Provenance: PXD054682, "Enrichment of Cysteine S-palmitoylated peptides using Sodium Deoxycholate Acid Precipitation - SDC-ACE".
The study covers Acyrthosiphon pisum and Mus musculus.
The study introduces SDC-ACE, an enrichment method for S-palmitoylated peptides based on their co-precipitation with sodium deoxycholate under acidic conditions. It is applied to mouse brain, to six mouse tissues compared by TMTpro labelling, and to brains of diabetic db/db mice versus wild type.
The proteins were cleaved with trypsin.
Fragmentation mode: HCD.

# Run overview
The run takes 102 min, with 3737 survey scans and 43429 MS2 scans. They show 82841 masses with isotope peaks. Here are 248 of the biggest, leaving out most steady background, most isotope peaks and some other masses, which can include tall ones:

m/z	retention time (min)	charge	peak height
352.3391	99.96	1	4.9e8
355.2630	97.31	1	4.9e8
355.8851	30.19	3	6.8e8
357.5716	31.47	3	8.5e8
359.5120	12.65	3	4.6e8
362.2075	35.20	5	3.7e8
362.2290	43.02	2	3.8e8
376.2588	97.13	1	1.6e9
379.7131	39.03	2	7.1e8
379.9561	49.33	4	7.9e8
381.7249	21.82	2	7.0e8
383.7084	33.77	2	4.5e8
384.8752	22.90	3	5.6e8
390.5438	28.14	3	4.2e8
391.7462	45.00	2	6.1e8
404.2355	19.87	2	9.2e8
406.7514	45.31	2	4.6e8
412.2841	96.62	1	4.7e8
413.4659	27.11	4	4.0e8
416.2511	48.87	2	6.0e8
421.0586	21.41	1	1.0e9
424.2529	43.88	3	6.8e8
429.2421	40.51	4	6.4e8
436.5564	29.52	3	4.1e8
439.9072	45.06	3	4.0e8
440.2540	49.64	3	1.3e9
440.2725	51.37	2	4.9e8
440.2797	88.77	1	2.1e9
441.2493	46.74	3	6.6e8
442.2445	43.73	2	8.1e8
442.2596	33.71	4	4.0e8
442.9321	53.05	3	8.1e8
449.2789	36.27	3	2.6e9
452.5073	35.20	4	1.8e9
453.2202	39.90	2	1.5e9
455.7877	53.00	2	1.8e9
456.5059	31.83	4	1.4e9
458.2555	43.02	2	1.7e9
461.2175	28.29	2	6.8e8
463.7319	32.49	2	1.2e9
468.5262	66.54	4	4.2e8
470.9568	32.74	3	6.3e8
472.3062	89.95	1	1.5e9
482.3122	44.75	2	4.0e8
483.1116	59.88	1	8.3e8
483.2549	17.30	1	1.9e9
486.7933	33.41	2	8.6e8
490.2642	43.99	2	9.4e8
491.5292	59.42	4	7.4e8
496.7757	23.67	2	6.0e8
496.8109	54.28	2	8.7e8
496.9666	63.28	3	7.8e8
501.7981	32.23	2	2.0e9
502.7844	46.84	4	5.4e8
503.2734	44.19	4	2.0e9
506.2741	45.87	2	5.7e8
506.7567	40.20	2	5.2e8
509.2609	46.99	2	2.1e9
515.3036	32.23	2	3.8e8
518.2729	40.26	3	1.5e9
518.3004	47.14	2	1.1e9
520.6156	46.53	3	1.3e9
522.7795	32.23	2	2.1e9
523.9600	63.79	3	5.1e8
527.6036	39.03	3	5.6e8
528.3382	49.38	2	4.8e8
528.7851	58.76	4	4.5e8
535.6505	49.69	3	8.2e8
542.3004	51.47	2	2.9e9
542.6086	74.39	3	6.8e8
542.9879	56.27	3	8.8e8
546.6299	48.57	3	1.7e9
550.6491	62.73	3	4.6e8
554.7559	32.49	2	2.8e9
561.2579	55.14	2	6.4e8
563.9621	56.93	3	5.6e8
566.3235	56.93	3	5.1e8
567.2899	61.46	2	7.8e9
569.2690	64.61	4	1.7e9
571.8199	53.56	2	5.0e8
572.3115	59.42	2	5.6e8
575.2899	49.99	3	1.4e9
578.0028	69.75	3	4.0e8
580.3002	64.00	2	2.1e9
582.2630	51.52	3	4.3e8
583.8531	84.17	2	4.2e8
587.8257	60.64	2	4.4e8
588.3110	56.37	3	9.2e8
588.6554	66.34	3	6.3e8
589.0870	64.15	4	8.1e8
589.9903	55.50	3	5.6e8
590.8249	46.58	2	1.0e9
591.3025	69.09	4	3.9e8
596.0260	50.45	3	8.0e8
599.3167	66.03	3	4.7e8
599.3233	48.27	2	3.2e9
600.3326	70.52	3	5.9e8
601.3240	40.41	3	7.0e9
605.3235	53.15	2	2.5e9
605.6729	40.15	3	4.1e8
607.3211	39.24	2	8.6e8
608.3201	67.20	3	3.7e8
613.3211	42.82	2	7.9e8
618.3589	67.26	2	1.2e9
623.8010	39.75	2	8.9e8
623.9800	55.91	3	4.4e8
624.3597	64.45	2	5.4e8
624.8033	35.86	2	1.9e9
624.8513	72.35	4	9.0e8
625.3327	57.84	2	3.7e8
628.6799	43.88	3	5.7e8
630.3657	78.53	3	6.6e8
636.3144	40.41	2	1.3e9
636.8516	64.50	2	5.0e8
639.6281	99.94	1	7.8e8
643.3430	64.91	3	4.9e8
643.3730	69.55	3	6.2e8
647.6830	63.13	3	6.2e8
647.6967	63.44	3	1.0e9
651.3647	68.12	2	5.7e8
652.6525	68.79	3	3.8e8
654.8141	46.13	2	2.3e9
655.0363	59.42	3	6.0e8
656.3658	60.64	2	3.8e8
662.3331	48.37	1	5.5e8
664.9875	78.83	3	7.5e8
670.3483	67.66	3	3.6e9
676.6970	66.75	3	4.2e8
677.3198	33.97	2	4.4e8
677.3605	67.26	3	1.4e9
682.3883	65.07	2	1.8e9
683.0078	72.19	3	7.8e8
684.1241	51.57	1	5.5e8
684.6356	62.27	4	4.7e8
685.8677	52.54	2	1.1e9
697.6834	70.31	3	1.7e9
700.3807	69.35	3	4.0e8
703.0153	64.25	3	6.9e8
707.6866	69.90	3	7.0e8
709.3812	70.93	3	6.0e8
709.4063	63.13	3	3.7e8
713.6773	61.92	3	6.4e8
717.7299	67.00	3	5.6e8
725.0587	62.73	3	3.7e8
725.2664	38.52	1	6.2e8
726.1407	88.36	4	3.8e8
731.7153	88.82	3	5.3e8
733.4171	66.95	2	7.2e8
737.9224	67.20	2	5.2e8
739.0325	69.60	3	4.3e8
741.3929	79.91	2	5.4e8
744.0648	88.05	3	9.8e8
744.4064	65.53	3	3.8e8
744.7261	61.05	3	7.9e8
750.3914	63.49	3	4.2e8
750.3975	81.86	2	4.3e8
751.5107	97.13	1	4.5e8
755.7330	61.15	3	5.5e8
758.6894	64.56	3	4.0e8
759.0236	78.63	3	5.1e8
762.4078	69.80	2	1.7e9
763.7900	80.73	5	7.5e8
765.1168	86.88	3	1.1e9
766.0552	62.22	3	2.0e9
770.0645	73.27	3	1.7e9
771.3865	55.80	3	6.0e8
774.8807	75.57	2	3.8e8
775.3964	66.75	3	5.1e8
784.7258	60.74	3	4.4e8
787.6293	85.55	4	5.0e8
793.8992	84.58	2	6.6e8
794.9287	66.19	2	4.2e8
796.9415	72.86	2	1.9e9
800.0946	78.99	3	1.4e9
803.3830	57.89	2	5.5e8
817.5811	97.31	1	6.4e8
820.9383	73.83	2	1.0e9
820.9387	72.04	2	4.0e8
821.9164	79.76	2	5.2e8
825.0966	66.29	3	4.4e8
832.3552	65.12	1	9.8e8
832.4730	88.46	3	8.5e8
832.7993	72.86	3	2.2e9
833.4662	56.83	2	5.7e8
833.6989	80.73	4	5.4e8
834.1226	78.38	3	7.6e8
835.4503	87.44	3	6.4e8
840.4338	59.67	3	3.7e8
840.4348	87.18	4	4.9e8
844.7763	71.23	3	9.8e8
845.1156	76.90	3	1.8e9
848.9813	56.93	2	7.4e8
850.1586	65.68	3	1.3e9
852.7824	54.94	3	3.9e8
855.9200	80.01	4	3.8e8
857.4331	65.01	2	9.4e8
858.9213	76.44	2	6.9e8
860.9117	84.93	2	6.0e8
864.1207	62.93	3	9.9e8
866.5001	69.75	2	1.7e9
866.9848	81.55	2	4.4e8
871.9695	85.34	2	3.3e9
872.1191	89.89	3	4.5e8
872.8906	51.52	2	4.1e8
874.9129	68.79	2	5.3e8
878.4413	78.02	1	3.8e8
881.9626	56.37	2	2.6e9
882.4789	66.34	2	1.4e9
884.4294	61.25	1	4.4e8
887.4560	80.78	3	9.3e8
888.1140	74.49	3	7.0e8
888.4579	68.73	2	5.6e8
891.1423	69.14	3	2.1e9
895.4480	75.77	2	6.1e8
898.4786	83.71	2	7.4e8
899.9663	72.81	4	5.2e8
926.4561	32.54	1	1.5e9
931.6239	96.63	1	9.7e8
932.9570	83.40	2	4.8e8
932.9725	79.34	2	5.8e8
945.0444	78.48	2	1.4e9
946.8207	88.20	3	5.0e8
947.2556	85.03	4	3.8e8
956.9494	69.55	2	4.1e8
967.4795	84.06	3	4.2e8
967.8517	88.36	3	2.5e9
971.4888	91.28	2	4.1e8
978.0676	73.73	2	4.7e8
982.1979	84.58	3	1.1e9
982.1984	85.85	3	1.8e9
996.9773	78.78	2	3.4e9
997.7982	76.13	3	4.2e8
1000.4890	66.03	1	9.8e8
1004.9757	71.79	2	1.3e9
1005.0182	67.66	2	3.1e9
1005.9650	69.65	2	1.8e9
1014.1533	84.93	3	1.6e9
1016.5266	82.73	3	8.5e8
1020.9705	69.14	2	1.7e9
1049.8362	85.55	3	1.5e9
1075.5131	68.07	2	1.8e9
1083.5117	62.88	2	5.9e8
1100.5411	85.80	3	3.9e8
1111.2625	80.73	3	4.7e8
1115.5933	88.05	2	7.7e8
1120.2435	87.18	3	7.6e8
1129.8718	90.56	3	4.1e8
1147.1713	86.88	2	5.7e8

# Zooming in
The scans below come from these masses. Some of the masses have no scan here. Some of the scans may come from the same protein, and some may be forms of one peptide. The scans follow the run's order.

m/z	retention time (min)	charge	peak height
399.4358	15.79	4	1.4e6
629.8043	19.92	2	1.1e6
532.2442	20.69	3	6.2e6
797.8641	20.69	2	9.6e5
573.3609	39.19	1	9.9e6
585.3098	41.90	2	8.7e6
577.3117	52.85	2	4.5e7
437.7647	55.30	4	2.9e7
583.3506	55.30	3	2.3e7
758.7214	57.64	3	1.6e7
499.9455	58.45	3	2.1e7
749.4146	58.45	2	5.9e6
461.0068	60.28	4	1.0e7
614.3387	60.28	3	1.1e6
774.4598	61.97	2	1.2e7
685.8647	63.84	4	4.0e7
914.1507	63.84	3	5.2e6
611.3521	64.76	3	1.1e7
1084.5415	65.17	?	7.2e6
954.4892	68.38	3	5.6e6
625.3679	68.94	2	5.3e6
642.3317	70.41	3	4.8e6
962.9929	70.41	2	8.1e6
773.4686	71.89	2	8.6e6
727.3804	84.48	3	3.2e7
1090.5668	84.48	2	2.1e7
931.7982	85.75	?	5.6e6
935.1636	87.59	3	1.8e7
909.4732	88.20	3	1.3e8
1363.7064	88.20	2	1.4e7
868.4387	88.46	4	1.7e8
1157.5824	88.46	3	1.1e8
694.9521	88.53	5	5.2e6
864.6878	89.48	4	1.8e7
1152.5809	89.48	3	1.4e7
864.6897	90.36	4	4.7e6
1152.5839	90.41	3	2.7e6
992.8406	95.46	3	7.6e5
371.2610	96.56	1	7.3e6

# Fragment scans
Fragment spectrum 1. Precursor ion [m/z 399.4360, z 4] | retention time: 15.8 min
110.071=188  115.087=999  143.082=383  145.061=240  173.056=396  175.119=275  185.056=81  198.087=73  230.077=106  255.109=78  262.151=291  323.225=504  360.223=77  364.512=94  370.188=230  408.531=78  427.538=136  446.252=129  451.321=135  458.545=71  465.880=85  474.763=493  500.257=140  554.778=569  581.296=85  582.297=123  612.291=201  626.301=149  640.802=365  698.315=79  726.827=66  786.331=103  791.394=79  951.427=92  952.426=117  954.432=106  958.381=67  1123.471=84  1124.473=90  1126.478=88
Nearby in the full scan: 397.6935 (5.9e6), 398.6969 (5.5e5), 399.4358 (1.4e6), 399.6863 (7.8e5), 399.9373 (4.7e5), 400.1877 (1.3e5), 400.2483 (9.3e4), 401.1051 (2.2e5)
Assignment: [+304.2071]-AAGDGDC[+57.0215]GSTHSR - 0.90
Peak assignments: {"Imm-H": 110.071, "y1": 175.119, "y2": 262.151, "y4": 500.257, "y6-18": 626.301, "y7-18": 786.331, "y9-18": 958.381}

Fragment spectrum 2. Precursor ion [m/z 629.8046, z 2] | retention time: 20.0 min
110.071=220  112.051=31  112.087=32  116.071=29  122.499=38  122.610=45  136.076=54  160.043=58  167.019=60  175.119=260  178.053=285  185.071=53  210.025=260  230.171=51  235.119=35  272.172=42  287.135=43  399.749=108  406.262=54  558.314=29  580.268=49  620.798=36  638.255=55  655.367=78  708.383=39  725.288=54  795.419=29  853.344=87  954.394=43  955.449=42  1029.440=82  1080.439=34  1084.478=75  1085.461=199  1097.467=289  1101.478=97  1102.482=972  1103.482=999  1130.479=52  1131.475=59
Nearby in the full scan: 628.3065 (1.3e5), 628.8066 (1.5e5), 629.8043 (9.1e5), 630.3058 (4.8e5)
Assignment: [+304.2071]-TQSSSC[+57.0215]ER - 0.99
Peak assignments: {"Imm-R-17": 112.087, "y1": 175.119, "y2-17": 287.135, "b1": 406.262, "p-18^2": 620.798, "y5": 638.255, "b4": 708.383, "y6": 725.288, "b5": 795.419, "y7": 853.344, "b6": 955.449, "b7": 1084.478}

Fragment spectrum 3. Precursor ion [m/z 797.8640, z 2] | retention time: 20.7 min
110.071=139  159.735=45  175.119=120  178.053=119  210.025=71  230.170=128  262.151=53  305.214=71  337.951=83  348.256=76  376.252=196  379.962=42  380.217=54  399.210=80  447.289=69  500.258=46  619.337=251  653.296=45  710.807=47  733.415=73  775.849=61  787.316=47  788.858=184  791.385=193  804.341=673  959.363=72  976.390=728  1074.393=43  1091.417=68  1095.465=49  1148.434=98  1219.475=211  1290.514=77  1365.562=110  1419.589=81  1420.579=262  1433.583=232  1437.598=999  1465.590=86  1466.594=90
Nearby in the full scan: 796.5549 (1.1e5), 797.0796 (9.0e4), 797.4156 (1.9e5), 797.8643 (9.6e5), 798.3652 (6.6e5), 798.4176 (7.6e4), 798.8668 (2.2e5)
The same neutral mass as scan 1, at another charge, but 5 min later. The peaks in common include scan 1's y1, y2 and y4.
Assignment: [+304.2071]-AAGDGDC[+57.0215]GSTHSR - 0.99
Peak assignments: {"Imm-H": 110.071, "y1": 175.119, "y2": 262.151, "tag ion": 305.214, "a1": 348.256, "b1": 376.252, "y3": 399.210, "b2": 447.289, "y4": 500.258, "b4": 619.337, "b12^2": 710.807, "y7-17": 787.316, "p-18^2": 788.858, "b6": 791.385, "y7": 804.341, "y9-17": 959.363, "y9": 976.390, "y10-17": 1074.393, "y10": 1091.417, "b9": 1095.465, "y11": 1148.434, "y12": 1219.475}

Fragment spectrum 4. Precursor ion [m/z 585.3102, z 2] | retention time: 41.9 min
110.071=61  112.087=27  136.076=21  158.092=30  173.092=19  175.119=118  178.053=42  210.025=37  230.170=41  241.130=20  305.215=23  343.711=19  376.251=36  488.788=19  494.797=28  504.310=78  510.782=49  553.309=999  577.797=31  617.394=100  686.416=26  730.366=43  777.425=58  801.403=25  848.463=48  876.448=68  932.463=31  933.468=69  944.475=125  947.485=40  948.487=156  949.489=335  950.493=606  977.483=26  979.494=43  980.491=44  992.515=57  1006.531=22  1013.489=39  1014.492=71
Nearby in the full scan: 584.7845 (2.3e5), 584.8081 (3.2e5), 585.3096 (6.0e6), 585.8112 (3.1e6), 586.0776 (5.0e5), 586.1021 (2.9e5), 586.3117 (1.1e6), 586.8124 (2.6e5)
Assignment: [+304.2071]-AGALC[+57.0215]AM[+15.9949]R - 0.90
Peak assignments: {"Imm-R-17": 112.087, "y1-17": 158.092, "y1": 175.119, "tag ion": 305.215, "b1": 376.251, "b3": 504.310, "p-64^2": 553.309, "b4": 617.394, "y7-64": 730.366, "b5": 777.425, "b6": 848.463, "b7-18": 977.483}

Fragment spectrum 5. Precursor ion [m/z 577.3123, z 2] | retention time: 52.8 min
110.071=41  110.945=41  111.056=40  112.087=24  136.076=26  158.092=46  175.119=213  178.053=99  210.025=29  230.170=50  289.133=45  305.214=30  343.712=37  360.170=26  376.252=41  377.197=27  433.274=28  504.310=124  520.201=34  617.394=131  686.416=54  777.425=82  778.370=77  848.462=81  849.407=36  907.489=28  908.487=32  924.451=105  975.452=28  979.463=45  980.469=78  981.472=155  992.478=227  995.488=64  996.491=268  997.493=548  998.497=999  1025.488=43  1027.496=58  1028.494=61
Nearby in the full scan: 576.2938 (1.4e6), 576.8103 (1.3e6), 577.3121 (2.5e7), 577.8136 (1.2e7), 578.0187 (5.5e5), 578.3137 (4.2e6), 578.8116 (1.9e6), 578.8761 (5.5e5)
Relative to scan 4, this peptide measures about 16.00 Da lighter. Shared peaks include scan 4's b1, b3, b4, b5, b6 and y1.
Assignment: [+304.2071]-AGALC[+57.0215]AMR - 0.99
Peak assignments: {"Imm-R-17": 112.087, "y1-17": 158.092, "y1": 175.119, "y2-17": 289.133, "tag ion": 305.214, "y3-17": 360.170, "b1": 376.252, "y3": 377.197, "b2": 433.274, "b3": 504.310, "y4-17": 520.201, "b4": 617.394, "b5": 777.425, "y7": 778.370, "b6": 848.462}

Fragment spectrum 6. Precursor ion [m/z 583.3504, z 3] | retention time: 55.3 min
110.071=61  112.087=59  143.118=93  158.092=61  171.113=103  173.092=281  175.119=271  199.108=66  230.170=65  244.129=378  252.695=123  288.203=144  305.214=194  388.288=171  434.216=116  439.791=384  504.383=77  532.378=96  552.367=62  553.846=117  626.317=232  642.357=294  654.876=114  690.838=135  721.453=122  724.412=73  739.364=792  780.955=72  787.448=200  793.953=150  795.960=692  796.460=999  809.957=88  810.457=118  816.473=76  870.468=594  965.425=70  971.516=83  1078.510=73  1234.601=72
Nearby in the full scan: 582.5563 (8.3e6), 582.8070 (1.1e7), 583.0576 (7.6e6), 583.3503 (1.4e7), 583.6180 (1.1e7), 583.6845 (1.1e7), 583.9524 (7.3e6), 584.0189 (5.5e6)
Assignment: VALRSDLDTLK[+304.2071]GR - 0.99
Peak assignments: {"Imm-R-17": 112.087, "a2": 143.118, "y1-17": 158.092, "b2": 171.113, "y1": 175.119, "tag ion": 305.214, "y5^2": 439.791, "y7^2": 553.846, "b6": 642.357, "y9^2": 654.876, "y10-17^2": 724.412, "y11-17^2": 780.955, "y12-17^2": 816.473, "b8": 870.468, "b9": 971.516}

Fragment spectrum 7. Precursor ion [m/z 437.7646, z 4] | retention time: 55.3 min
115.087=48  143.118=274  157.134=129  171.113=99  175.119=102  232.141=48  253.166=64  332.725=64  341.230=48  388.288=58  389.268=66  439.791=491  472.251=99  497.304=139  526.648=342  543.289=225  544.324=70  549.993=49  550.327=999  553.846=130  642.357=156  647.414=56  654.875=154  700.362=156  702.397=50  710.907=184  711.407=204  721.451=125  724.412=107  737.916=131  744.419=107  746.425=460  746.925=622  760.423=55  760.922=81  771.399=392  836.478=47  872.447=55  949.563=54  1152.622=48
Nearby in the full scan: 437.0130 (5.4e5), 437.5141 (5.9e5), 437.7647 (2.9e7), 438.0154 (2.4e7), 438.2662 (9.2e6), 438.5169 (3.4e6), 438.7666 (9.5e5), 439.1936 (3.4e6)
Same neutral mass as scan 6, at another charge and at about the same time. Shared peaks include scan 6's b2, b6, y1, y5^2, y7^2 and y9^2.
Assignment: VALRSDLDTLK[+304.2071]GR - 0.99
Peak assignments: {"a2": 143.118, "b2": 171.113, "y1": 175.119, "y2": 232.141, "y3^2": 332.725, "ALR internal": 341.230, "y4^2": 389.268, "y5^2": 439.791, "LRSD internal": 472.251, "y6^2": 497.304, "y11^3": 526.648, "y12^3": 550.327, "y7^2": 553.846, "b6": 642.357, "y3-17": 647.414, "y9^2": 654.875, "y10-17^2": 724.412}

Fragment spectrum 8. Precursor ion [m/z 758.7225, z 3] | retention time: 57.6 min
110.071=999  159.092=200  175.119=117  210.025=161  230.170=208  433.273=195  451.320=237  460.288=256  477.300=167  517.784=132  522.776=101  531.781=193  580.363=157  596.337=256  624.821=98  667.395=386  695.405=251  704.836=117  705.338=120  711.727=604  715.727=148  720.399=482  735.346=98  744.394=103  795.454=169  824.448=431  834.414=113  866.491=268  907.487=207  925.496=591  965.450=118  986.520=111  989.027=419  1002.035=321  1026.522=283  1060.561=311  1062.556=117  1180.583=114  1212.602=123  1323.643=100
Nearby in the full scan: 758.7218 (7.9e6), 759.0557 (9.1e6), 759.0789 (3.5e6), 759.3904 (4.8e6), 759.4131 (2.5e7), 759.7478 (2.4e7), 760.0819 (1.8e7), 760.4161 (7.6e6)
Assignment: [+304.2071]-QYVETHWC[+57.0215]AQSEK[+304.2071] - 0.99
Peak assignments: {"Imm-H": 110.071, "Imm-W": 159.092, "b1": 433.273, "y1": 451.320, "b6-18^2": 522.776, "b6^2": 531.781, "y2": 580.363, "b2": 596.337, "b7^2": 624.821, "y3": 667.395, "b3": 695.405, "b8^2": 704.836, "b8^2 13C": 705.338, "y4": 795.454, "b4": 824.448, "y5": 866.491, "b5-18": 907.487, "b5": 925.496, "y6": 1026.522, "b6": 1062.556, "y7": 1212.602}

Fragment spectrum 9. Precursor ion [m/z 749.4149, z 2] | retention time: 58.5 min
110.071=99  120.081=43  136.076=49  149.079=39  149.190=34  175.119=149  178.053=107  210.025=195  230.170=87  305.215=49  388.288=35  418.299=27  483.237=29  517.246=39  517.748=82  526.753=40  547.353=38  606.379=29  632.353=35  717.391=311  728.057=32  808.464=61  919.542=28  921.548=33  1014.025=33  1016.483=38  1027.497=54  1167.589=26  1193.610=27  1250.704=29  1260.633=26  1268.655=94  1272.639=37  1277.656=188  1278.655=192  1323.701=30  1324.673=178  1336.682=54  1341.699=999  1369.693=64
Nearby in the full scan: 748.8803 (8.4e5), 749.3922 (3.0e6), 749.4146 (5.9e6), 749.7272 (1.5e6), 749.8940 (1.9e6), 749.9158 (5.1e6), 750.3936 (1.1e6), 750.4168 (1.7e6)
Assignment: K[+304.2071]NFNIC[+57.0215]LER - 0.60
Peak assignments: {"Imm-F": 120.081, "y1": 175.119, "tag ion": 305.215, "b2": 547.353, "b4": 808.464, "b5": 921.548, "b8": 1323.701}

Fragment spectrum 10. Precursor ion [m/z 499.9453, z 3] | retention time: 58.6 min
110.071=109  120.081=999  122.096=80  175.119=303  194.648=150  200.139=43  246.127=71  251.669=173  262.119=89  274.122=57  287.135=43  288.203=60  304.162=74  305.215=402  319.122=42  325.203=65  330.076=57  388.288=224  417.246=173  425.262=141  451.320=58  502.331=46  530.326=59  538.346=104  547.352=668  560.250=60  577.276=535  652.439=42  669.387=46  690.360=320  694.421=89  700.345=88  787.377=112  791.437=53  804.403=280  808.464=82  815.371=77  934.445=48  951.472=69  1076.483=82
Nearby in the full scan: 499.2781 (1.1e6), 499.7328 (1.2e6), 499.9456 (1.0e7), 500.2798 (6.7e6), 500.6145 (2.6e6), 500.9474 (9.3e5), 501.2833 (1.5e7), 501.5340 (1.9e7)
Assignment: K[+304.2071]NFNIC[+57.0215]LER - 0.75; [+304.2071]-KNFNIC[+57.0215]LER - 0.25
Peak assignments (first sequence): {"Imm-F": 120.081, "y1": 175.119, "IC[+57.0215]-28 internal": 246.127, "NF internal": 262.119, "IC[+57.0215] internal": 274.122, "y2-17": 287.135, "y2": 304.162, "tag ion": 305.215, "y3": 417.246, "b2-17": 530.326, "b2": 547.352, "y4-17": 560.250, "y4": 577.276, "y5": 690.360, "b3": 694.421, "y6-17": 787.377, "b4-17": 791.437, "y6": 804.403, "b4": 808.464, "y7-17": 934.445, "y7": 951.472}

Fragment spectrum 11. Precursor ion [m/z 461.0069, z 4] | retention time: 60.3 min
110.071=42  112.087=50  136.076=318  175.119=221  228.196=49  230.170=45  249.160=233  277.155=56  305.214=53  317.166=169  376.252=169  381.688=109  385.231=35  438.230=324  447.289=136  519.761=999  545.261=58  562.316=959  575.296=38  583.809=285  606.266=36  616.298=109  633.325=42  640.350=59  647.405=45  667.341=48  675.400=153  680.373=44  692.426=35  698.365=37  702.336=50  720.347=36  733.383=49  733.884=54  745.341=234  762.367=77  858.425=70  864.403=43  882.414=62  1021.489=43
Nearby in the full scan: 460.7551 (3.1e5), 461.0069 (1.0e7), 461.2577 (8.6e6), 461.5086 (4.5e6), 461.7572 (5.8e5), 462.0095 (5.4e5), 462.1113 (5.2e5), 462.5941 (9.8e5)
Assignment: AADLK[+304.2071]YIEAC[+57.0215]ARR - 0.90
Peak assignments: {"Imm-R-17": 112.087, "Imm-Y": 136.076, "y1": 175.119, "YI-28 internal": 249.160, "YI internal": 277.155, "tag ion": 305.214, "y5^2": 317.166, "y6^2": 381.688, "y3-17": 385.231, "y7^2": 438.230, "y8^2": 519.761, "y4-17": 545.261, "y5-17": 616.298, "y5": 633.325, "y6-17": 745.341, "y6": 762.367, "y7-17": 858.425, "y8-17": 1021.489}

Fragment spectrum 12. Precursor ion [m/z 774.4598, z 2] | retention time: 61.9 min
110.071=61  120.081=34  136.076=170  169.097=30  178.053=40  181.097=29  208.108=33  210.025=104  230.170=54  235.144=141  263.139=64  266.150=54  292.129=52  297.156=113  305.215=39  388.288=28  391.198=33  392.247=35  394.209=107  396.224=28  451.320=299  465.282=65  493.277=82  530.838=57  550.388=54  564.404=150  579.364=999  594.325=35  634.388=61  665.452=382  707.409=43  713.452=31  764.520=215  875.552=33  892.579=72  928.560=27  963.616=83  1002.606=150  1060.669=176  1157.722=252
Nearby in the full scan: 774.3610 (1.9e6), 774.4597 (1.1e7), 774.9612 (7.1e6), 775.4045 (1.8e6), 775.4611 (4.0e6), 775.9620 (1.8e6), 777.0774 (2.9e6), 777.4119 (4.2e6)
Assignment: VYQPPAQVTLK[+304.2071] - 0.99
Peak assignments: {"Imm-Y": 136.076, "PA internal": 169.097, "a2": 235.144, "b2": 263.139, "PPA internal": 266.150, "YQ internal": 292.129, "PAQ internal": 297.156, "tag ion": 305.215, "b3": 391.198, "QPPA internal": 394.209, "PAQV internal": 396.224, "y1": 451.320, "PPAQV internal": 493.277, "y7^2": 530.838, "y2": 564.404, "y8^2": 579.364, "PPAQVT internal": 594.325, "y9-18^2": 634.388, "y3": 665.452, "y4": 764.520, "y5-17": 875.552, "y5": 892.579, "y6": 963.616, "y7": 1060.669, "y8": 1157.722}

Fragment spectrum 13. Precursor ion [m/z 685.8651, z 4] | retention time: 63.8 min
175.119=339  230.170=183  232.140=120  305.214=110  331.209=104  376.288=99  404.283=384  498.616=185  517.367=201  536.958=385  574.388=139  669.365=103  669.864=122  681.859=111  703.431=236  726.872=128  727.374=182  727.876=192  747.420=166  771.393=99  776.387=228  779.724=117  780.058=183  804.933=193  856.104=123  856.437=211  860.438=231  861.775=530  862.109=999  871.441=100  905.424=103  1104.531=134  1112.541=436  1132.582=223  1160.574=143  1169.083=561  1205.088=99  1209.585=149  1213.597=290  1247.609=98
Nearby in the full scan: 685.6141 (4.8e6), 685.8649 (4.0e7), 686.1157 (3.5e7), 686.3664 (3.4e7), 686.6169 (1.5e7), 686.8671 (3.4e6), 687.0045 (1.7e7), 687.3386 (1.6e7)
Assignment: [+304.2071]-VIGENAEDDRK[+304.2071]EC[+57.0215]WVVGR - 0.99
Peak assignments: {"y1": 175.119, "y2": 232.140, "tag ion": 305.214, "y3": 331.209, "a1": 376.288, "b1": 404.283, "y9^3": 498.616, "b2": 517.367, "y10^3": 536.958, "b3": 574.388, "y8^2": 669.365, "y8^2 13C": 669.864, "b4": 703.431, "y9^2": 747.420, "y6": 776.387, "y17^3": 779.724, "y17^3 13C": 780.058, "y10^2": 804.933, "b17^3": 856.104, "b17^3 13C": 856.437, "y7": 905.424, "y16^2": 1112.541, "b8": 1132.582, "y17-17^2": 1160.574, "y17^2": 1169.083, "b9": 1247.609}

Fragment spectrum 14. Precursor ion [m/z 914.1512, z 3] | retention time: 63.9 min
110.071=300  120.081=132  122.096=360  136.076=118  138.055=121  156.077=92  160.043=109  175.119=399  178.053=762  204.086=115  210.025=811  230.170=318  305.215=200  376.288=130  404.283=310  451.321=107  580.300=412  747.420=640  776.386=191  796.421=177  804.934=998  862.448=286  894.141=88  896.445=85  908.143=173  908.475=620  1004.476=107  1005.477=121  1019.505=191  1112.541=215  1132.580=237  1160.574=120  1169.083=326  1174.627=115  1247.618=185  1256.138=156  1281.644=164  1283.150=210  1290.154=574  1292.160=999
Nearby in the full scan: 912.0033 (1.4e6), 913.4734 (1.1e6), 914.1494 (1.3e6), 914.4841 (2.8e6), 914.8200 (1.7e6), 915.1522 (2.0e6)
The same neutral mass as scan 13, in a different charge state and at about the same time. The peaks in common include scan 13's b8, b9, y1, y6, y9^2, y10^2, y16^2 and y17^2.
Assignment: [+304.2071]-VIGENAEDDRK[+304.2071]EC[+57.0215]WVVGR - 0.90
Peak assignments: {"y1": 175.119, "tag ion": 305.215, "a1": 376.288, "b1": 404.283, "y9^2": 747.420, "y6": 776.386, "y10-17^2": 796.421, "y10^2": 804.934, "y11^2": 862.448, "p-18^3": 908.143, "p-17^3": 908.475, "y14^2": 1019.505, "y16^2": 1112.541, "b8": 1132.580, "y17-17^2": 1160.574, "y17^2": 1169.083, "b9": 1247.618}

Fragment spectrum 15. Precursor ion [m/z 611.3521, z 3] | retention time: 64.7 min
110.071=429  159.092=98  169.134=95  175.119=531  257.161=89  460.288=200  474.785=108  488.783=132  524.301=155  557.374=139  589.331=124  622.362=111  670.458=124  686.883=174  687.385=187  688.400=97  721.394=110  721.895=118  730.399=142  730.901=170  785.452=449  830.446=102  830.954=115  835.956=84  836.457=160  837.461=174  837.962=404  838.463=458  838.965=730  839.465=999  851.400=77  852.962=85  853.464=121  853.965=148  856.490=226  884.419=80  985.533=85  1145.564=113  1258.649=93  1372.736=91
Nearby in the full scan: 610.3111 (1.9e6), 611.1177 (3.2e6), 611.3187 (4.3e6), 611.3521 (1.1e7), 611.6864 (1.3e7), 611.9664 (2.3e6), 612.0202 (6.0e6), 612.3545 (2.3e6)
Assignment: [+304.2071]-RILC[+57.0215]EAPVESVVR - 0.99
Peak assignments: {"y1": 175.119, "y2-17": 257.161, "y4": 460.288, "b5^2": 488.783, "b6^2": 524.301, "b2-17": 557.374, "y5": 589.331, "b8^2": 622.362, "b3-17": 670.458, "b9^2": 686.883, "b9^2 13C": 687.385, "y6": 688.400, "b10-18^2": 721.394, "b10-18^2 13C": 721.895, "b10^2": 730.399, "b10^2 13C": 730.901, "y7": 785.452, "y8-17": 839.465, "y8": 856.490, "y9": 985.533, "y10": 1145.564, "y11": 1258.649}

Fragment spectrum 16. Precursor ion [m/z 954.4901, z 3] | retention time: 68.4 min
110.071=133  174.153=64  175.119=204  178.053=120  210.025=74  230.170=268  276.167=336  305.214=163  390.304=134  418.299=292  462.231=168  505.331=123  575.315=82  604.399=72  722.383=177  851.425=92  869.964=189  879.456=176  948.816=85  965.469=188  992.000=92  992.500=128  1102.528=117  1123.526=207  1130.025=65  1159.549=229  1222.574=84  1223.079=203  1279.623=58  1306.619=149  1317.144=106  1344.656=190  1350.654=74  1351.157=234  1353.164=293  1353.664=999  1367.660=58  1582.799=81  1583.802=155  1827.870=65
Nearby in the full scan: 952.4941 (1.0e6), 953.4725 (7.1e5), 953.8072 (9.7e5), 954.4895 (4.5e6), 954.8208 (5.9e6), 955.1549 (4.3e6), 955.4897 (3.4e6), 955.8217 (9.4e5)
Assignment: [+304.2071]-ISVC[+57.0215]DEDK[+304.2071]FGHNEFIGETR - 0.99
Peak assignments: {"Imm-H": 110.071, "y1": 175.119, "y2": 276.167, "tag ion": 305.214, "a1": 390.304, "b1": 418.299, "y4": 462.231, "b2": 505.331, "y5": 575.315, "b3": 604.399, "y6": 722.383, "y7": 851.425, "y12^2": 869.964, "b5": 879.456, "p-17^3": 948.816, "y8": 965.469, "y14^2": 992.000, "y14^2 13C": 992.500, "y9": 1102.528, "b7": 1123.526, "y10": 1159.549, "y18^2": 1222.574, "y18^2 13C": 1223.079, "y11": 1306.619}

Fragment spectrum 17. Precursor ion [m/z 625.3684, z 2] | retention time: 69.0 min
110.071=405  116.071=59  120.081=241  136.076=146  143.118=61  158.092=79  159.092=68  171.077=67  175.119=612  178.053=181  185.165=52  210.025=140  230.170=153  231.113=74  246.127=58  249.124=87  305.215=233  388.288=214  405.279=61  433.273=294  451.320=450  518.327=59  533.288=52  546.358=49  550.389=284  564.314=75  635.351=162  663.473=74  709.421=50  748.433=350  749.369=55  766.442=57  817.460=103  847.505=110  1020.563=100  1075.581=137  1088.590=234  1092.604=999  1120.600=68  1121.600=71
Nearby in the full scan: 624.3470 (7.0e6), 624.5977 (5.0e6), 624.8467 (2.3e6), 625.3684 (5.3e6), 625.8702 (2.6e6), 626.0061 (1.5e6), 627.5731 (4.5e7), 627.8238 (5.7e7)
Assignment: [+304.2071]-QMALVLDR - 0.99
Peak assignments: {"y1-17": 158.092, "y1": 175.119, "tag ion": 305.215, "a1": 405.279, "b1": 433.273, "b2": 564.314, "b3": 635.351, "b4": 748.433, "y7": 817.460, "b5": 847.505}

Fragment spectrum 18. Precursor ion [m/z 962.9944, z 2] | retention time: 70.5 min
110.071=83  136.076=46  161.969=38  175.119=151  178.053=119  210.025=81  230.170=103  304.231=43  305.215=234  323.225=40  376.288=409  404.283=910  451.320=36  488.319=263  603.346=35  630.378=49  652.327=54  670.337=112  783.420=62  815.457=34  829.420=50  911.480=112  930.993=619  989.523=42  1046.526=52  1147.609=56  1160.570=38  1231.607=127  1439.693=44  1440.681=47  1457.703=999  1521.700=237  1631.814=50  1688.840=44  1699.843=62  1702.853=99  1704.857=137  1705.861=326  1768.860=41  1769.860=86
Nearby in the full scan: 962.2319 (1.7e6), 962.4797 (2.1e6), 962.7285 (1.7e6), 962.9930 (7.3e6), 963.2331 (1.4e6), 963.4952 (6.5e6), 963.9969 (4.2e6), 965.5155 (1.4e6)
Assignment: [+304.2071]-VPEANSSWM[+15.9949]DTVIR - 0.99
Peak assignments: {"y1": 175.119, "tag ion": 305.215, "a1": 376.288, "b1": 404.283, "y4": 488.319, "y5": 603.346, "b3": 630.378, "b5": 815.457, "p-64^2": 930.993, "b7": 989.523, "y9-64": 1046.526, "y10-64": 1160.570, "y11-64": 1231.607, "y13-64": 1457.703, "y13": 1521.700}

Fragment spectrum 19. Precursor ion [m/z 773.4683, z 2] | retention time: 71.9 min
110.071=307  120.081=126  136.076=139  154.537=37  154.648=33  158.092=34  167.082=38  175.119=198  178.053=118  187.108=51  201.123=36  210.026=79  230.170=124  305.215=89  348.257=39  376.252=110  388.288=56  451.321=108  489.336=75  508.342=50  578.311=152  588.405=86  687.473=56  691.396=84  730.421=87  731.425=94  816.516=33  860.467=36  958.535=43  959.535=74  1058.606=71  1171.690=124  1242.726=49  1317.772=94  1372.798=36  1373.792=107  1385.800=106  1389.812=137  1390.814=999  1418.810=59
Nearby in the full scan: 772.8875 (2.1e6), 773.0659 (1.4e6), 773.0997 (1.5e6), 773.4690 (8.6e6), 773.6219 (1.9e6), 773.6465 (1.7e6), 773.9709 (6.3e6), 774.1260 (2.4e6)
Assignment: [+304.2071]-ALVVEGQAVSLR - 0.99
Peak assignments: {"y1-17": 158.092, "y1": 175.119, "tag ion": 305.215, "a1": 348.257, "b1": 376.252, "b2": 489.336, "b3": 588.405, "b4": 687.473, "y7": 730.421, "b5": 816.516, "y9": 958.535}

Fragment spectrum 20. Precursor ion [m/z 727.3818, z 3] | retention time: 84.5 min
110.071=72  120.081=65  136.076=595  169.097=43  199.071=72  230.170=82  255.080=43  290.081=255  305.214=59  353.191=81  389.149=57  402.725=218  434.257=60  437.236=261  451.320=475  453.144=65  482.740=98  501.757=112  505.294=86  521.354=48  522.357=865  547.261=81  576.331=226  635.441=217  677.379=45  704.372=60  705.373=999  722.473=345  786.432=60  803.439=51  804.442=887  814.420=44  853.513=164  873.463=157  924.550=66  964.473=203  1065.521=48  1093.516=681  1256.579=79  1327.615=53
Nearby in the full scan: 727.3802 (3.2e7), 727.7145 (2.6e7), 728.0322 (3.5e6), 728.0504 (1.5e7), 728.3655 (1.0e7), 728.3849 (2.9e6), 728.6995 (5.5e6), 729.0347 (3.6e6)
Assignment: [+304.2071]-EAAEVC[+57.0215]EYAMSLAK[+304.2071] - 0.99
Peak assignments: {"Imm-Y": 136.076, "C[+57.0215]E internal": 290.081, "tag ion": 305.214, "EVC[+57.0215] internal": 389.149, "b1": 434.257, "y1": 451.320, "C[+57.0215]EY internal": 453.144, "b2": 505.294, "y2": 522.357, "b3": 576.331, "y3": 635.441, "a4": 677.379, "b4": 705.373, "y4": 722.473, "b5-18": 786.432, "b5": 804.442, "y5": 853.513, "y6": 924.550, "b6": 964.473, "a7": 1065.521, "b7": 1093.516, "b8": 1256.579, "b9": 1327.615}

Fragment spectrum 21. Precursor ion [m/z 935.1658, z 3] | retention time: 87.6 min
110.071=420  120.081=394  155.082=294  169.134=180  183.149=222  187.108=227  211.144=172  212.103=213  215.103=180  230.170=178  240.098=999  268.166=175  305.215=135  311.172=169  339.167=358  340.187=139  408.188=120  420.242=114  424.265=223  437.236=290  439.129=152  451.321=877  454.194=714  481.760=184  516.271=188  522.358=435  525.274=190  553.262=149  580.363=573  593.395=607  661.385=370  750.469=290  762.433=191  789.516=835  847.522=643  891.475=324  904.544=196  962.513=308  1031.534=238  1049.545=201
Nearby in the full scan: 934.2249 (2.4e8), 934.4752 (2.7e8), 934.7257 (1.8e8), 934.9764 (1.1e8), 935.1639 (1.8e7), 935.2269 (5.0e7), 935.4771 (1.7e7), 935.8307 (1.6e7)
Assignment: [+304.2071]-DLQTEASLDSVLC[+57.0215]YDPVAAK[+304.2071] - 0.99
Peak assignments: {"PVA internal": 268.166, "tag ion": 305.215, "b1": 420.242, "C[+57.0215]YD internal": 439.129, "y1": 451.321, "y2": 522.358, "y3": 593.395, "b3": 661.385, "b4": 762.433, "y5": 789.516, "b5": 891.475, "y6": 904.544, "b6": 962.513, "b7-18": 1031.534, "b7": 1049.545}

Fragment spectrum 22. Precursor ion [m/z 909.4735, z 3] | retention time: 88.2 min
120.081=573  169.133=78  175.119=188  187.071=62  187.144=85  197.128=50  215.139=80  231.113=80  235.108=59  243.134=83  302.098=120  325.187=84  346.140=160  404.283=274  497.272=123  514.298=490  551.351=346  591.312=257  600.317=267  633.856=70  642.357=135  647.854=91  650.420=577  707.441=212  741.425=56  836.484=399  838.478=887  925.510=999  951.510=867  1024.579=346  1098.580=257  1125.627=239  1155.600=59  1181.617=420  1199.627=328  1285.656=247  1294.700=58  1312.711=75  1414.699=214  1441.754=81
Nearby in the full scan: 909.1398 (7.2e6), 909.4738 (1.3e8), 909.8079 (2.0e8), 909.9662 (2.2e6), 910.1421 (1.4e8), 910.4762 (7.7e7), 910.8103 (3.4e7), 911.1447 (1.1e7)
Assignment: [+304.2071]-VFVGEDFTIEC[+57.0215]TVSPVQPLER - 0.99
Peak assignments: {"Imm-F": 120.081, "PV-28 internal": 169.133, "y1": 175.119, "GE internal": 187.071, "TI-28 internal": 187.144, "PV internal": 197.128, "TI internal": 215.139, "IE internal": 243.134, "GED internal": 302.098, "PVQ internal": 325.187, "b1": 404.283, "y4-17": 497.272, "y4": 514.298, "b2": 551.351, "y5": 642.357, "b3": 650.420, "b4": 707.441, "y6": 741.425, "b5": 836.484, "y7": 838.478, "y8": 925.510, "b6": 951.510, "y9": 1024.579, "b7": 1098.580, "y10": 1125.627, "b8-18": 1181.617, "b8": 1199.627, "y11": 1285.656, "b9-18": 1294.700, "b9": 1312.711, "y12": 1414.699, "b10": 1441.754}

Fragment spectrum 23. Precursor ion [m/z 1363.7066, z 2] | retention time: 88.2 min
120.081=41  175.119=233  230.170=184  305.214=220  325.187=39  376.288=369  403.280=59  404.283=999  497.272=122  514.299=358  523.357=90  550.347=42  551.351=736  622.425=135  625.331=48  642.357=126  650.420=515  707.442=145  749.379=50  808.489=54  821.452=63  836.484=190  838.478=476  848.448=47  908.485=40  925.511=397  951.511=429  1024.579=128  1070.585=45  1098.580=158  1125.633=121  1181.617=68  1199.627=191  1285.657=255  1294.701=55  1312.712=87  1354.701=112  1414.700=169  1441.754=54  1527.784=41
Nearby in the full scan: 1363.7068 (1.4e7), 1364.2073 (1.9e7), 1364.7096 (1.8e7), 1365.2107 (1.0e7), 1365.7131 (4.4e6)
The same neutral mass as scan 22, at another charge and at about the same time. Shared peaks include scan 22's y4, y5, y7, y8, y9, y10, y11 and y12.
Assignment: [+304.2071]-VFVGEDFTIEC[+57.0215]TVSPVQPLER - 0.99
Peak assignments: {"Imm-F": 120.081, "y1": 175.119, "tag ion": 305.214, "PVQ internal": 325.187, "a1": 376.288, "b1": 404.283, "y4-17": 497.272, "y4": 514.299, "a2": 523.357, "b2": 551.351, "a3": 622.425, "y5-17": 625.331, "y5": 642.357, "b3": 650.420, "b4": 707.442, "a5": 808.489, "y7-17": 821.452, "b5": 836.484, "y7": 838.478, "y8-17": 908.485, "y8": 925.511, "b6": 951.511, "y9": 1024.579, "a7": 1070.585, "b7": 1098.580, "y10": 1125.633, "b8-18": 1181.617, "b8": 1199.627, "y11": 1285.657, "b9-18": 1294.701, "b9": 1312.712, "p-18^2": 1354.701, "y12": 1414.700, "b10": 1441.754, "y13": 1527.784}

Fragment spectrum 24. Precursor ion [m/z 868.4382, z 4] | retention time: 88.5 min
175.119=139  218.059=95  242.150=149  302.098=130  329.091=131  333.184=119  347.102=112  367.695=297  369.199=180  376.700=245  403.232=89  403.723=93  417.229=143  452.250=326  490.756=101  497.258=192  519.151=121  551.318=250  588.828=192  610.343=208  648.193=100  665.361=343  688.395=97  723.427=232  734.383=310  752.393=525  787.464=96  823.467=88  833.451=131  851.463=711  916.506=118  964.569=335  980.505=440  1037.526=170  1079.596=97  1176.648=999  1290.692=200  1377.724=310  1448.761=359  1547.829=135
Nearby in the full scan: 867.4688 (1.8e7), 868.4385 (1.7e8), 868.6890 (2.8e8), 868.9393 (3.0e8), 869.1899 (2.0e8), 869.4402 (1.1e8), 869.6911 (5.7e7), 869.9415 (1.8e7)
Assignment: [+304.2071]-M[+15.9949]VNSVEGC[+57.0215]ADDALAGLVASNPDLQLLQGHR - 0.99
Peak assignments: {"y1": 175.119, "GC[+57.0215] internal": 218.059, "LQ internal": 242.150, "ADD internal": 302.098, "EGC[+57.0215]-18 internal": 329.091, "EGC[+57.0215] internal": 347.102, "y3": 369.199, "b1": 452.250, "y4": 497.258, "b2": 551.318, "y10^2": 588.828, "y5": 610.343, "b3": 665.361, "b4-64": 688.395, "y6": 723.427, "b4-18": 734.383, "b4": 752.393, "b5-64": 787.464, "a5": 823.467, "b5-18": 833.451, "b5": 851.463, "b6-64": 916.506, "y8": 964.569, "b6": 980.505, "b7": 1037.526, "y9": 1079.596, "y10": 1176.648, "y11": 1290.692, "y12": 1377.724, "y13": 1448.761, "y14": 1547.829}

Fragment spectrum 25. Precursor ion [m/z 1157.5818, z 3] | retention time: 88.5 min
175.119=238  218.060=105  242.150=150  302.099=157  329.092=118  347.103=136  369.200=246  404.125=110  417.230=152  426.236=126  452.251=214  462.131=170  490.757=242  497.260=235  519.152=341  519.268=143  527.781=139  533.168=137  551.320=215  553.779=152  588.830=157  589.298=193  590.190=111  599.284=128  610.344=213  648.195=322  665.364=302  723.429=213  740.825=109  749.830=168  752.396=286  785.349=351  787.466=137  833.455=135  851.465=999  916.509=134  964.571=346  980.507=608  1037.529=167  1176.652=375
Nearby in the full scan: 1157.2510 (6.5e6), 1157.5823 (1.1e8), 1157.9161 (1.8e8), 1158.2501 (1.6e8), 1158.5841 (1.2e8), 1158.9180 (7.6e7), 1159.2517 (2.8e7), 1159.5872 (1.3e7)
Same neutral mass as scan 24, in a different charge state and at about the same time. Shared peaks include that scan's y1, y3, y4, y5, y6, y8, y10 and y10^2.
Assignment: [+304.2071]-M[+15.9949]VNSVEGC[+57.0215]ADDALAGLVASNPDLQLLQGHR - 0.90
Peak assignments: {"y1": 175.119, "GC[+57.0215] internal": 218.060, "LQ internal": 242.150, "ADD internal": 302.099, "EGC[+57.0215]-18 internal": 329.092, "EGC[+57.0215] internal": 347.103, "y3": 369.200, "GC[+57.0215]AD internal": 404.125, "b1": 452.251, "C[+57.0215]ADD internal": 462.131, "y4": 497.260, "b2": 551.320, "y10^2": 588.830, "y5": 610.344, "b3": 665.364, "y6": 723.429, "b4": 752.396, "b5-64": 787.466, "b5-18": 833.455, "b5": 851.465, "b6-64": 916.509, "y8": 964.571, "b6": 980.507, "b7": 1037.529, "y10": 1176.652}

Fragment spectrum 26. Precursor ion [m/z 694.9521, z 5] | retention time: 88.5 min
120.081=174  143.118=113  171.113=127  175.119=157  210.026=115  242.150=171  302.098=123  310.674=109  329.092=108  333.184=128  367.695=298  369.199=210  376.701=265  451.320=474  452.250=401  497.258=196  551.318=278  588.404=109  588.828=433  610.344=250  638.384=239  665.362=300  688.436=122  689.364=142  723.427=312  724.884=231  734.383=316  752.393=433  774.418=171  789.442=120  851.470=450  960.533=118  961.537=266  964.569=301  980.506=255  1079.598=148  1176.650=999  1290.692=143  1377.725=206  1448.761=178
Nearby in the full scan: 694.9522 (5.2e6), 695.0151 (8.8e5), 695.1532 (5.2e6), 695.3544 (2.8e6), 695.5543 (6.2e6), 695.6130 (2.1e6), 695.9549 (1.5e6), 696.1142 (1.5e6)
Same neutral mass as scan 24, at another charge and at about the same time. Shared peaks include scan 24's y6, y8, y9, y10, y10^2, y11, y12 and y13.
Assignment: [+304.2071]-M[+15.9949]VNSVEGC[+57.0215]ADDALAGLVASNPDLQLLQGHR - 0.99
Peak assignments: {"GL-28 internal": 143.118, "GL internal": 171.113, "y1": 175.119, "LQ internal": 242.150, "ADD internal": 302.098, "y3": 369.199, "b1": 452.250, "y4": 497.258, "b2": 551.318, "y10^2": 588.828, "y5": 610.344, "b3": 665.362, "y12^2": 689.364, "y6": 723.427, "y13^2": 724.884, "b4-18": 734.383, "b4": 752.393, "y14^2": 774.418, "b5": 851.470, "y8": 964.569, "b6": 980.506, "y9": 1079.598, "y10": 1176.650, "y11": 1290.692, "y12": 1377.725, "y13": 1448.761}

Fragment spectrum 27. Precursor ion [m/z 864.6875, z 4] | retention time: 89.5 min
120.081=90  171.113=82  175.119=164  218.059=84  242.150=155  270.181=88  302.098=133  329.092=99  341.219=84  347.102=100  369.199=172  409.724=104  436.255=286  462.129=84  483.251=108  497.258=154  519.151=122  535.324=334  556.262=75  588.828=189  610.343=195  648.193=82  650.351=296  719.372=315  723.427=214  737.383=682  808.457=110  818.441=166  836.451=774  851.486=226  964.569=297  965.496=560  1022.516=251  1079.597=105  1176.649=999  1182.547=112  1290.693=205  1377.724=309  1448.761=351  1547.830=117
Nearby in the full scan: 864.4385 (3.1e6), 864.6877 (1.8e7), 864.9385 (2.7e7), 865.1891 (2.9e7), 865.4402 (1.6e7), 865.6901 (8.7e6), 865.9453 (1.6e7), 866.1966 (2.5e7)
Compared with scan 25, this peptide measures about 15.00 Da lighter. Shared peaks include scan 25's y1, y3, y4, y5, y6, y8, y10 and y10^2. Shifted by that mass: that scan's b3 to 650.351, b4 to 737.383, b5 to 836.451, b6 to 965.496, b7 to 1022.516.
Assignment: [+304.2071]-MVN[+0.9840]SVEGC[+57.0215]ADDALAGLVASNPDLQLLQGHR - 0.99
Peak assignments: {"GL internal": 171.113, "y1": 175.119, "GC[+57.0215] internal": 218.059, "LQ internal": 242.150, "GLV internal": 270.181, "ADD internal": 302.098, "EGC[+57.0215]-18 internal": 329.092, "AGLV internal": 341.219, "EGC[+57.0215] internal": 347.102, "y3": 369.199, "b1": 436.255, "C[+57.0215]ADD internal": 462.129, "y4": 497.258, "b2": 535.324, "y10^2": 588.828, "y5": 610.343, "b3": 650.351, "b4-18": 719.372, "y6": 723.427, "b4": 737.383, "a5": 808.457, "b5-18": 818.441, "b5": 836.451, "y7": 851.486, "y8": 964.569, "b6": 965.496, "b7": 1022.516, "y9": 1079.597, "y10": 1176.649, "b8": 1182.547, "y11": 1290.693, "y12": 1377.724, "y13": 1448.761, "y14": 1547.830}

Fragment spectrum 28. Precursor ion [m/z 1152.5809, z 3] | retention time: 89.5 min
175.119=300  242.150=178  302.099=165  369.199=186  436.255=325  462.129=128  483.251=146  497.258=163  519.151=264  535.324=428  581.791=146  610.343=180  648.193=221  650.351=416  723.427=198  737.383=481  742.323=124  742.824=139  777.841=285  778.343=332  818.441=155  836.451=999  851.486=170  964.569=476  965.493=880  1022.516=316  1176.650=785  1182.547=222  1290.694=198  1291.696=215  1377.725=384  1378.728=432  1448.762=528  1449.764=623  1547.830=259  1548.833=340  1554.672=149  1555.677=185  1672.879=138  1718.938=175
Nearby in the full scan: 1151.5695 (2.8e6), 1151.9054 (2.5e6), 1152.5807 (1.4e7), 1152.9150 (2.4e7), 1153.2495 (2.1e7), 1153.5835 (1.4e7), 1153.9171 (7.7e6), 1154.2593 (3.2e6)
Same neutral mass as scan 27, at another charge and at about the same time. The peaks in common include scan 27's y6, y7, y8, y10, y11, y12, y13 and y14.
Assignment: [+304.2071]-MVN[+0.9840]SVEGC[+57.0215]ADDALAGLVASNPDLQLLQGHR - 0.99
Peak assignments: {"y1": 175.119, "LQ internal": 242.150, "ADD internal": 302.099, "y3": 369.199, "b1": 436.255, "C[+57.0215]ADD internal": 462.129, "y4": 497.258, "b2": 535.324, "y5": 610.343, "b3": 650.351, "y6": 723.427, "b4": 737.383, "b5-18": 818.441, "b5": 836.451, "y7": 851.486, "y8": 964.569, "b6": 965.493, "b7": 1022.516, "y10": 1176.650, "b8": 1182.547, "y11": 1290.694, "y11 13C": 1291.696, "y12": 1377.725, "y12 13C": 1378.728, "y13": 1448.762, "y13 13C": 1449.764, "y14": 1547.830, "y14 13C": 1548.833, "b12": 1554.672, "b12 13C": 1555.677}

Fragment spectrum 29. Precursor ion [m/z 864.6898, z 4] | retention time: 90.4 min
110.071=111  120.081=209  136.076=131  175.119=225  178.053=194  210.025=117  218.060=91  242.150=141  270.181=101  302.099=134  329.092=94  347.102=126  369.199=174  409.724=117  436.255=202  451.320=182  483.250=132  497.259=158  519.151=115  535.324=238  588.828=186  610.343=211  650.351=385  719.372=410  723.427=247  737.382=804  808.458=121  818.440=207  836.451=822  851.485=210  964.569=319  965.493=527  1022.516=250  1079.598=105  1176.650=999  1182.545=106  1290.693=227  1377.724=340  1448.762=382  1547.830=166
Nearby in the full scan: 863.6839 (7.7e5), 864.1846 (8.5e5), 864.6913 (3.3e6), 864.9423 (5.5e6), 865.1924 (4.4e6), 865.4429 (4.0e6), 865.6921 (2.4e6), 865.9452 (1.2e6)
Same precursor as scan 27. The peaks in common include that scan's y8, y9, y10, y10^2, y11, y12, y13 and y14.
Assignment: [+304.2071]-MVN[+0.9840]SVEGC[+57.0215]ADDALAGLVASNPDLQLLQGHR - 0.99
Peak assignments: {"Imm-H": 110.071, "y1": 175.119, "GC[+57.0215] internal": 218.060, "LQ internal": 242.150, "GLV internal": 270.181, "ADD internal": 302.099, "EGC[+57.0215]-18 internal": 329.092, "EGC[+57.0215] internal": 347.102, "y3": 369.199, "b1": 436.255, "y4": 497.259, "b2": 535.324, "y10^2": 588.828, "y5": 610.343, "b3": 650.351, "b4-18": 719.372, "y6": 723.427, "b4": 737.382, "a5": 808.458, "b5-18": 818.440, "b5": 836.451, "y7": 851.485, "y8": 964.569, "b6": 965.493, "b7": 1022.516, "y9": 1079.598, "y10": 1176.650, "b8": 1182.545, "y11": 1290.693, "y12": 1377.724, "y13": 1448.762, "y14": 1547.830}

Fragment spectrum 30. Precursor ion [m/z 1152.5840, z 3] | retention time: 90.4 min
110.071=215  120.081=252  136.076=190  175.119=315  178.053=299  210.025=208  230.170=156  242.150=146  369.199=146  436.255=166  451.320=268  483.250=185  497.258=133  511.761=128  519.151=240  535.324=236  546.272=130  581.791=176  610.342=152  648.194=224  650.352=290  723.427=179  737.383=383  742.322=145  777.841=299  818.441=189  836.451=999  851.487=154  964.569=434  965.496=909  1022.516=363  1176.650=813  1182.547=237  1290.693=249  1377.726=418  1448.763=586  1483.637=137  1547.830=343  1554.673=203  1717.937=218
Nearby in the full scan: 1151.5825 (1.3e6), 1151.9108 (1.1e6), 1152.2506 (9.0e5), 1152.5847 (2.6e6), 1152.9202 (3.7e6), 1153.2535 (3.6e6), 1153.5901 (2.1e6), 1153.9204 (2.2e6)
The same neutral mass as scan 29, at another charge and at about the same time. Shared peaks include scan 29's y6, y7, y8, y10, y11, y12, y13 and y14.
Assignment: [+304.2071]-MVN[+0.9840]SVEGC[+57.0215]ADDALAGLVASNPDLQLLQGHR - 0.99
Peak assignments: {"Imm-H": 110.071, "y1": 175.119, "LQ internal": 242.150, "y3": 369.199, "b1": 436.255, "y4": 497.258, "b2": 535.324, "y5": 610.342, "b3": 650.352, "y6": 723.427, "b4": 737.383, "b5-18": 818.441, "b5": 836.451, "y7": 851.487, "y8": 964.569, "b6": 965.496, "b7": 1022.516, "y10": 1176.650, "b8": 1182.547, "y11": 1290.693, "y12": 1377.726, "y13": 1448.763, "b11": 1483.637, "y14": 1547.830, "b12": 1554.673, "y16": 1717.937}

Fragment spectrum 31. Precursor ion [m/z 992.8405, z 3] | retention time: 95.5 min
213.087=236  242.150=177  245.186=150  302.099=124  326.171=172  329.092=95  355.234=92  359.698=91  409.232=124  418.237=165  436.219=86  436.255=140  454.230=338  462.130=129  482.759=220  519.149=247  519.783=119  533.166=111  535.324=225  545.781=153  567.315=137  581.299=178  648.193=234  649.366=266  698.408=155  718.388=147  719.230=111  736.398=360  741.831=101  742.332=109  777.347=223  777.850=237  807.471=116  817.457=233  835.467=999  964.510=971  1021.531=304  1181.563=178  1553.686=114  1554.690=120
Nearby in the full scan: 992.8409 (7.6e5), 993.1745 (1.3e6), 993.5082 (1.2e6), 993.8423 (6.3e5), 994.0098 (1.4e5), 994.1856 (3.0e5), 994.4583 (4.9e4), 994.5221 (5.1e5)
Assignment: [+304.2071]-MVNSVEGC[+57.0215]ADDALAGLVASNPDLQLL - 0.90
Peak assignments: {"PD internal": 213.087, "LQ internal": 242.150, "y2": 245.186, "ADD internal": 302.099, "PDL internal": 326.171, "y3-18": 355.234, "b1": 436.255, "PDLQ internal": 454.230, "C[+57.0215]ADD internal": 462.130, "b2": 535.324, "PDLQL internal": 567.315, "b3": 649.366, "y6": 698.408, "b4-18": 718.388, "b4": 736.398, "a5": 807.471, "b5-18": 817.457, "b5": 835.467, "b6": 964.510, "b7": 1021.531, "b8": 1181.563, "b12": 1553.686, "b12 13C": 1554.690}

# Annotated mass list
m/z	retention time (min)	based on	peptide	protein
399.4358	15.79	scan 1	[+304.2071]-AAGDGDC[+57.0215]GSTHSR	Tkfc
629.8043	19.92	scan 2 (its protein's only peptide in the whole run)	[+304.2071]-TQSSSC[+57.0215]ER	Cask (rests on one peptide)
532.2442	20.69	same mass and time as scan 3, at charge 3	[+304.2071]-AAGDGDC[+57.0215]GSTHSR	Tkfc
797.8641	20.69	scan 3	[+304.2071]-AAGDGDC[+57.0215]GSTHSR	Tkfc
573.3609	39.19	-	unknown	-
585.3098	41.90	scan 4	[+304.2071]-AGALC[+57.0215]AM[+15.9949]R	Heatr5b
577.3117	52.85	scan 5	[+304.2071]-AGALC[+57.0215]AMR	Heatr5b
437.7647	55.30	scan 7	VALRSDLDTLK[+304.2071]GR	Tkfc
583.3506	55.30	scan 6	VALRSDLDTLK[+304.2071]GR	Tkfc
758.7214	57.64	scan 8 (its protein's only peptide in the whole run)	[+304.2071]-QYVETHWC[+57.0215]AQSEK[+304.2071]	Ipo9 (rests on one peptide)
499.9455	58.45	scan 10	K[+304.2071]NFNIC[+57.0215]LER (site uncertain)	Rph3a
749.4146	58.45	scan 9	K[+304.2071]NFNIC[+57.0215]LER (uncertain)	Rph3a, if the peptide is right
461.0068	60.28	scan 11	AADLK[+304.2071]YIEAC[+57.0215]ARR	Ugdh
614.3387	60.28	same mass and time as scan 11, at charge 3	AADLK[+304.2071]YIEAC[+57.0215]ARR	Ugdh
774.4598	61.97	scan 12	VYQPPAQVTLK[+304.2071]	Icam2
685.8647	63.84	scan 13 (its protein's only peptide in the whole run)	[+304.2071]-VIGENAEDDRK[+304.2071]EC[+57.0215]WVVGR	Vars2 (rests on one peptide)
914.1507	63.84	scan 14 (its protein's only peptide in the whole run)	[+304.2071]-VIGENAEDDRK[+304.2071]EC[+57.0215]WVVGR	Vars2 (rests on one peptide)
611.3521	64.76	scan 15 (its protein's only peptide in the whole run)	[+304.2071]-RILC[+57.0215]EAPVESVVR	Dars2 (rests on one peptide)
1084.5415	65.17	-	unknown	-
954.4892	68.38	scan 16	[+304.2071]-ISVC[+57.0215]DEDK[+304.2071]FGHNEFIGETR	Rph3a
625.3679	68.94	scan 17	[+304.2071]-QMALVLDR	Tkfc
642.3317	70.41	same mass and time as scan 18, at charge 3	[+304.2071]-VPEANSSWM[+15.9949]DTVIR	Dlat
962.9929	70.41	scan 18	[+304.2071]-VPEANSSWM[+15.9949]DTVIR	Dlat
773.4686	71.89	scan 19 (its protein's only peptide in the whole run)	[+304.2071]-ALVVEGQAVSLR	Lrfn1 (rests on one peptide)
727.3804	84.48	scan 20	[+304.2071]-EAAEVC[+57.0215]EYAMSLAK[+304.2071]	Heatr5b
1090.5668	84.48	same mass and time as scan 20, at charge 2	[+304.2071]-EAAEVC[+57.0215]EYAMSLAK[+304.2071]	Heatr5b
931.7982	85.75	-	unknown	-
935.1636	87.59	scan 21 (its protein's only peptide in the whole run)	[+304.2071]-DLQTEASLDSVLC[+57.0215]YDPVAAK[+304.2071]	Klhl41 (rests on one peptide)
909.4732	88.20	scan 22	[+304.2071]-VFVGEDFTIEC[+57.0215]TVSPVQPLER	Icam2
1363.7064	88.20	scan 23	[+304.2071]-VFVGEDFTIEC[+57.0215]TVSPVQPLER	Icam2
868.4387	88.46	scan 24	[+304.2071]-M[+15.9949]VNSVEGC[+57.0215]ADDALAGLVASNPDLQLLQGHR	Tkfc
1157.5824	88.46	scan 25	[+304.2071]-M[+15.9949]VNSVEGC[+57.0215]ADDALAGLVASNPDLQLLQGHR	Tkfc
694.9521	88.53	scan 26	[+304.2071]-M[+15.9949]VNSVEGC[+57.0215]ADDALAGLVASNPDLQLLQGHR	Tkfc
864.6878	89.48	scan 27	[+304.2071]-MVN[+0.9840]SVEGC[+57.0215]ADDALAGLVASNPDLQLLQGHR	Tkfc
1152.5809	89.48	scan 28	[+304.2071]-MVN[+0.9840]SVEGC[+57.0215]ADDALAGLVASNPDLQLLQGHR	Tkfc
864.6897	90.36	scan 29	[+304.2071]-MVN[+0.9840]SVEGC[+57.0215]ADDALAGLVASNPDLQLLQGHR	Tkfc
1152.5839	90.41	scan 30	[+304.2071]-MVN[+0.9840]SVEGC[+57.0215]ADDALAGLVASNPDLQLLQGHR	Tkfc
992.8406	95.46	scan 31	[+304.2071]-MVNSVEGC[+57.0215]ADDALAGLVASNPDLQLL	Tkfc
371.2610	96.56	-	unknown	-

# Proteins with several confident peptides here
- Scans 1, 3, 6, 7, 17, 24, 25, 26, 27, 28, 29, 30 and 31: 5 peptides of Triokinase/FMN cyclase (Tkfc, Q8VC30). These scans cover residues 6-48, 373-380 and 398-410 of its 578 residues.
- Scans 4, 5 and 20: 2 peptides of HEAT repeat-containing protein 5B (Heatr5b, Q8C547). These scans cover residues 612-619 and 1097-1110 of its 2070 residues.
- Scans 10 and 16: 2 peptides of Rabphilin-3A (Rph3a, P47708). These scans cover residues 467-485 and 497-505 of its 681 residues. Scan 9 may belong here too.
- Scans 12, 22 and 23: 2 peptides of Intercellular adhesion molecule 2 (Icam2, P35330). These scans cover residues 108-118 and 124-144 of its 277 residues.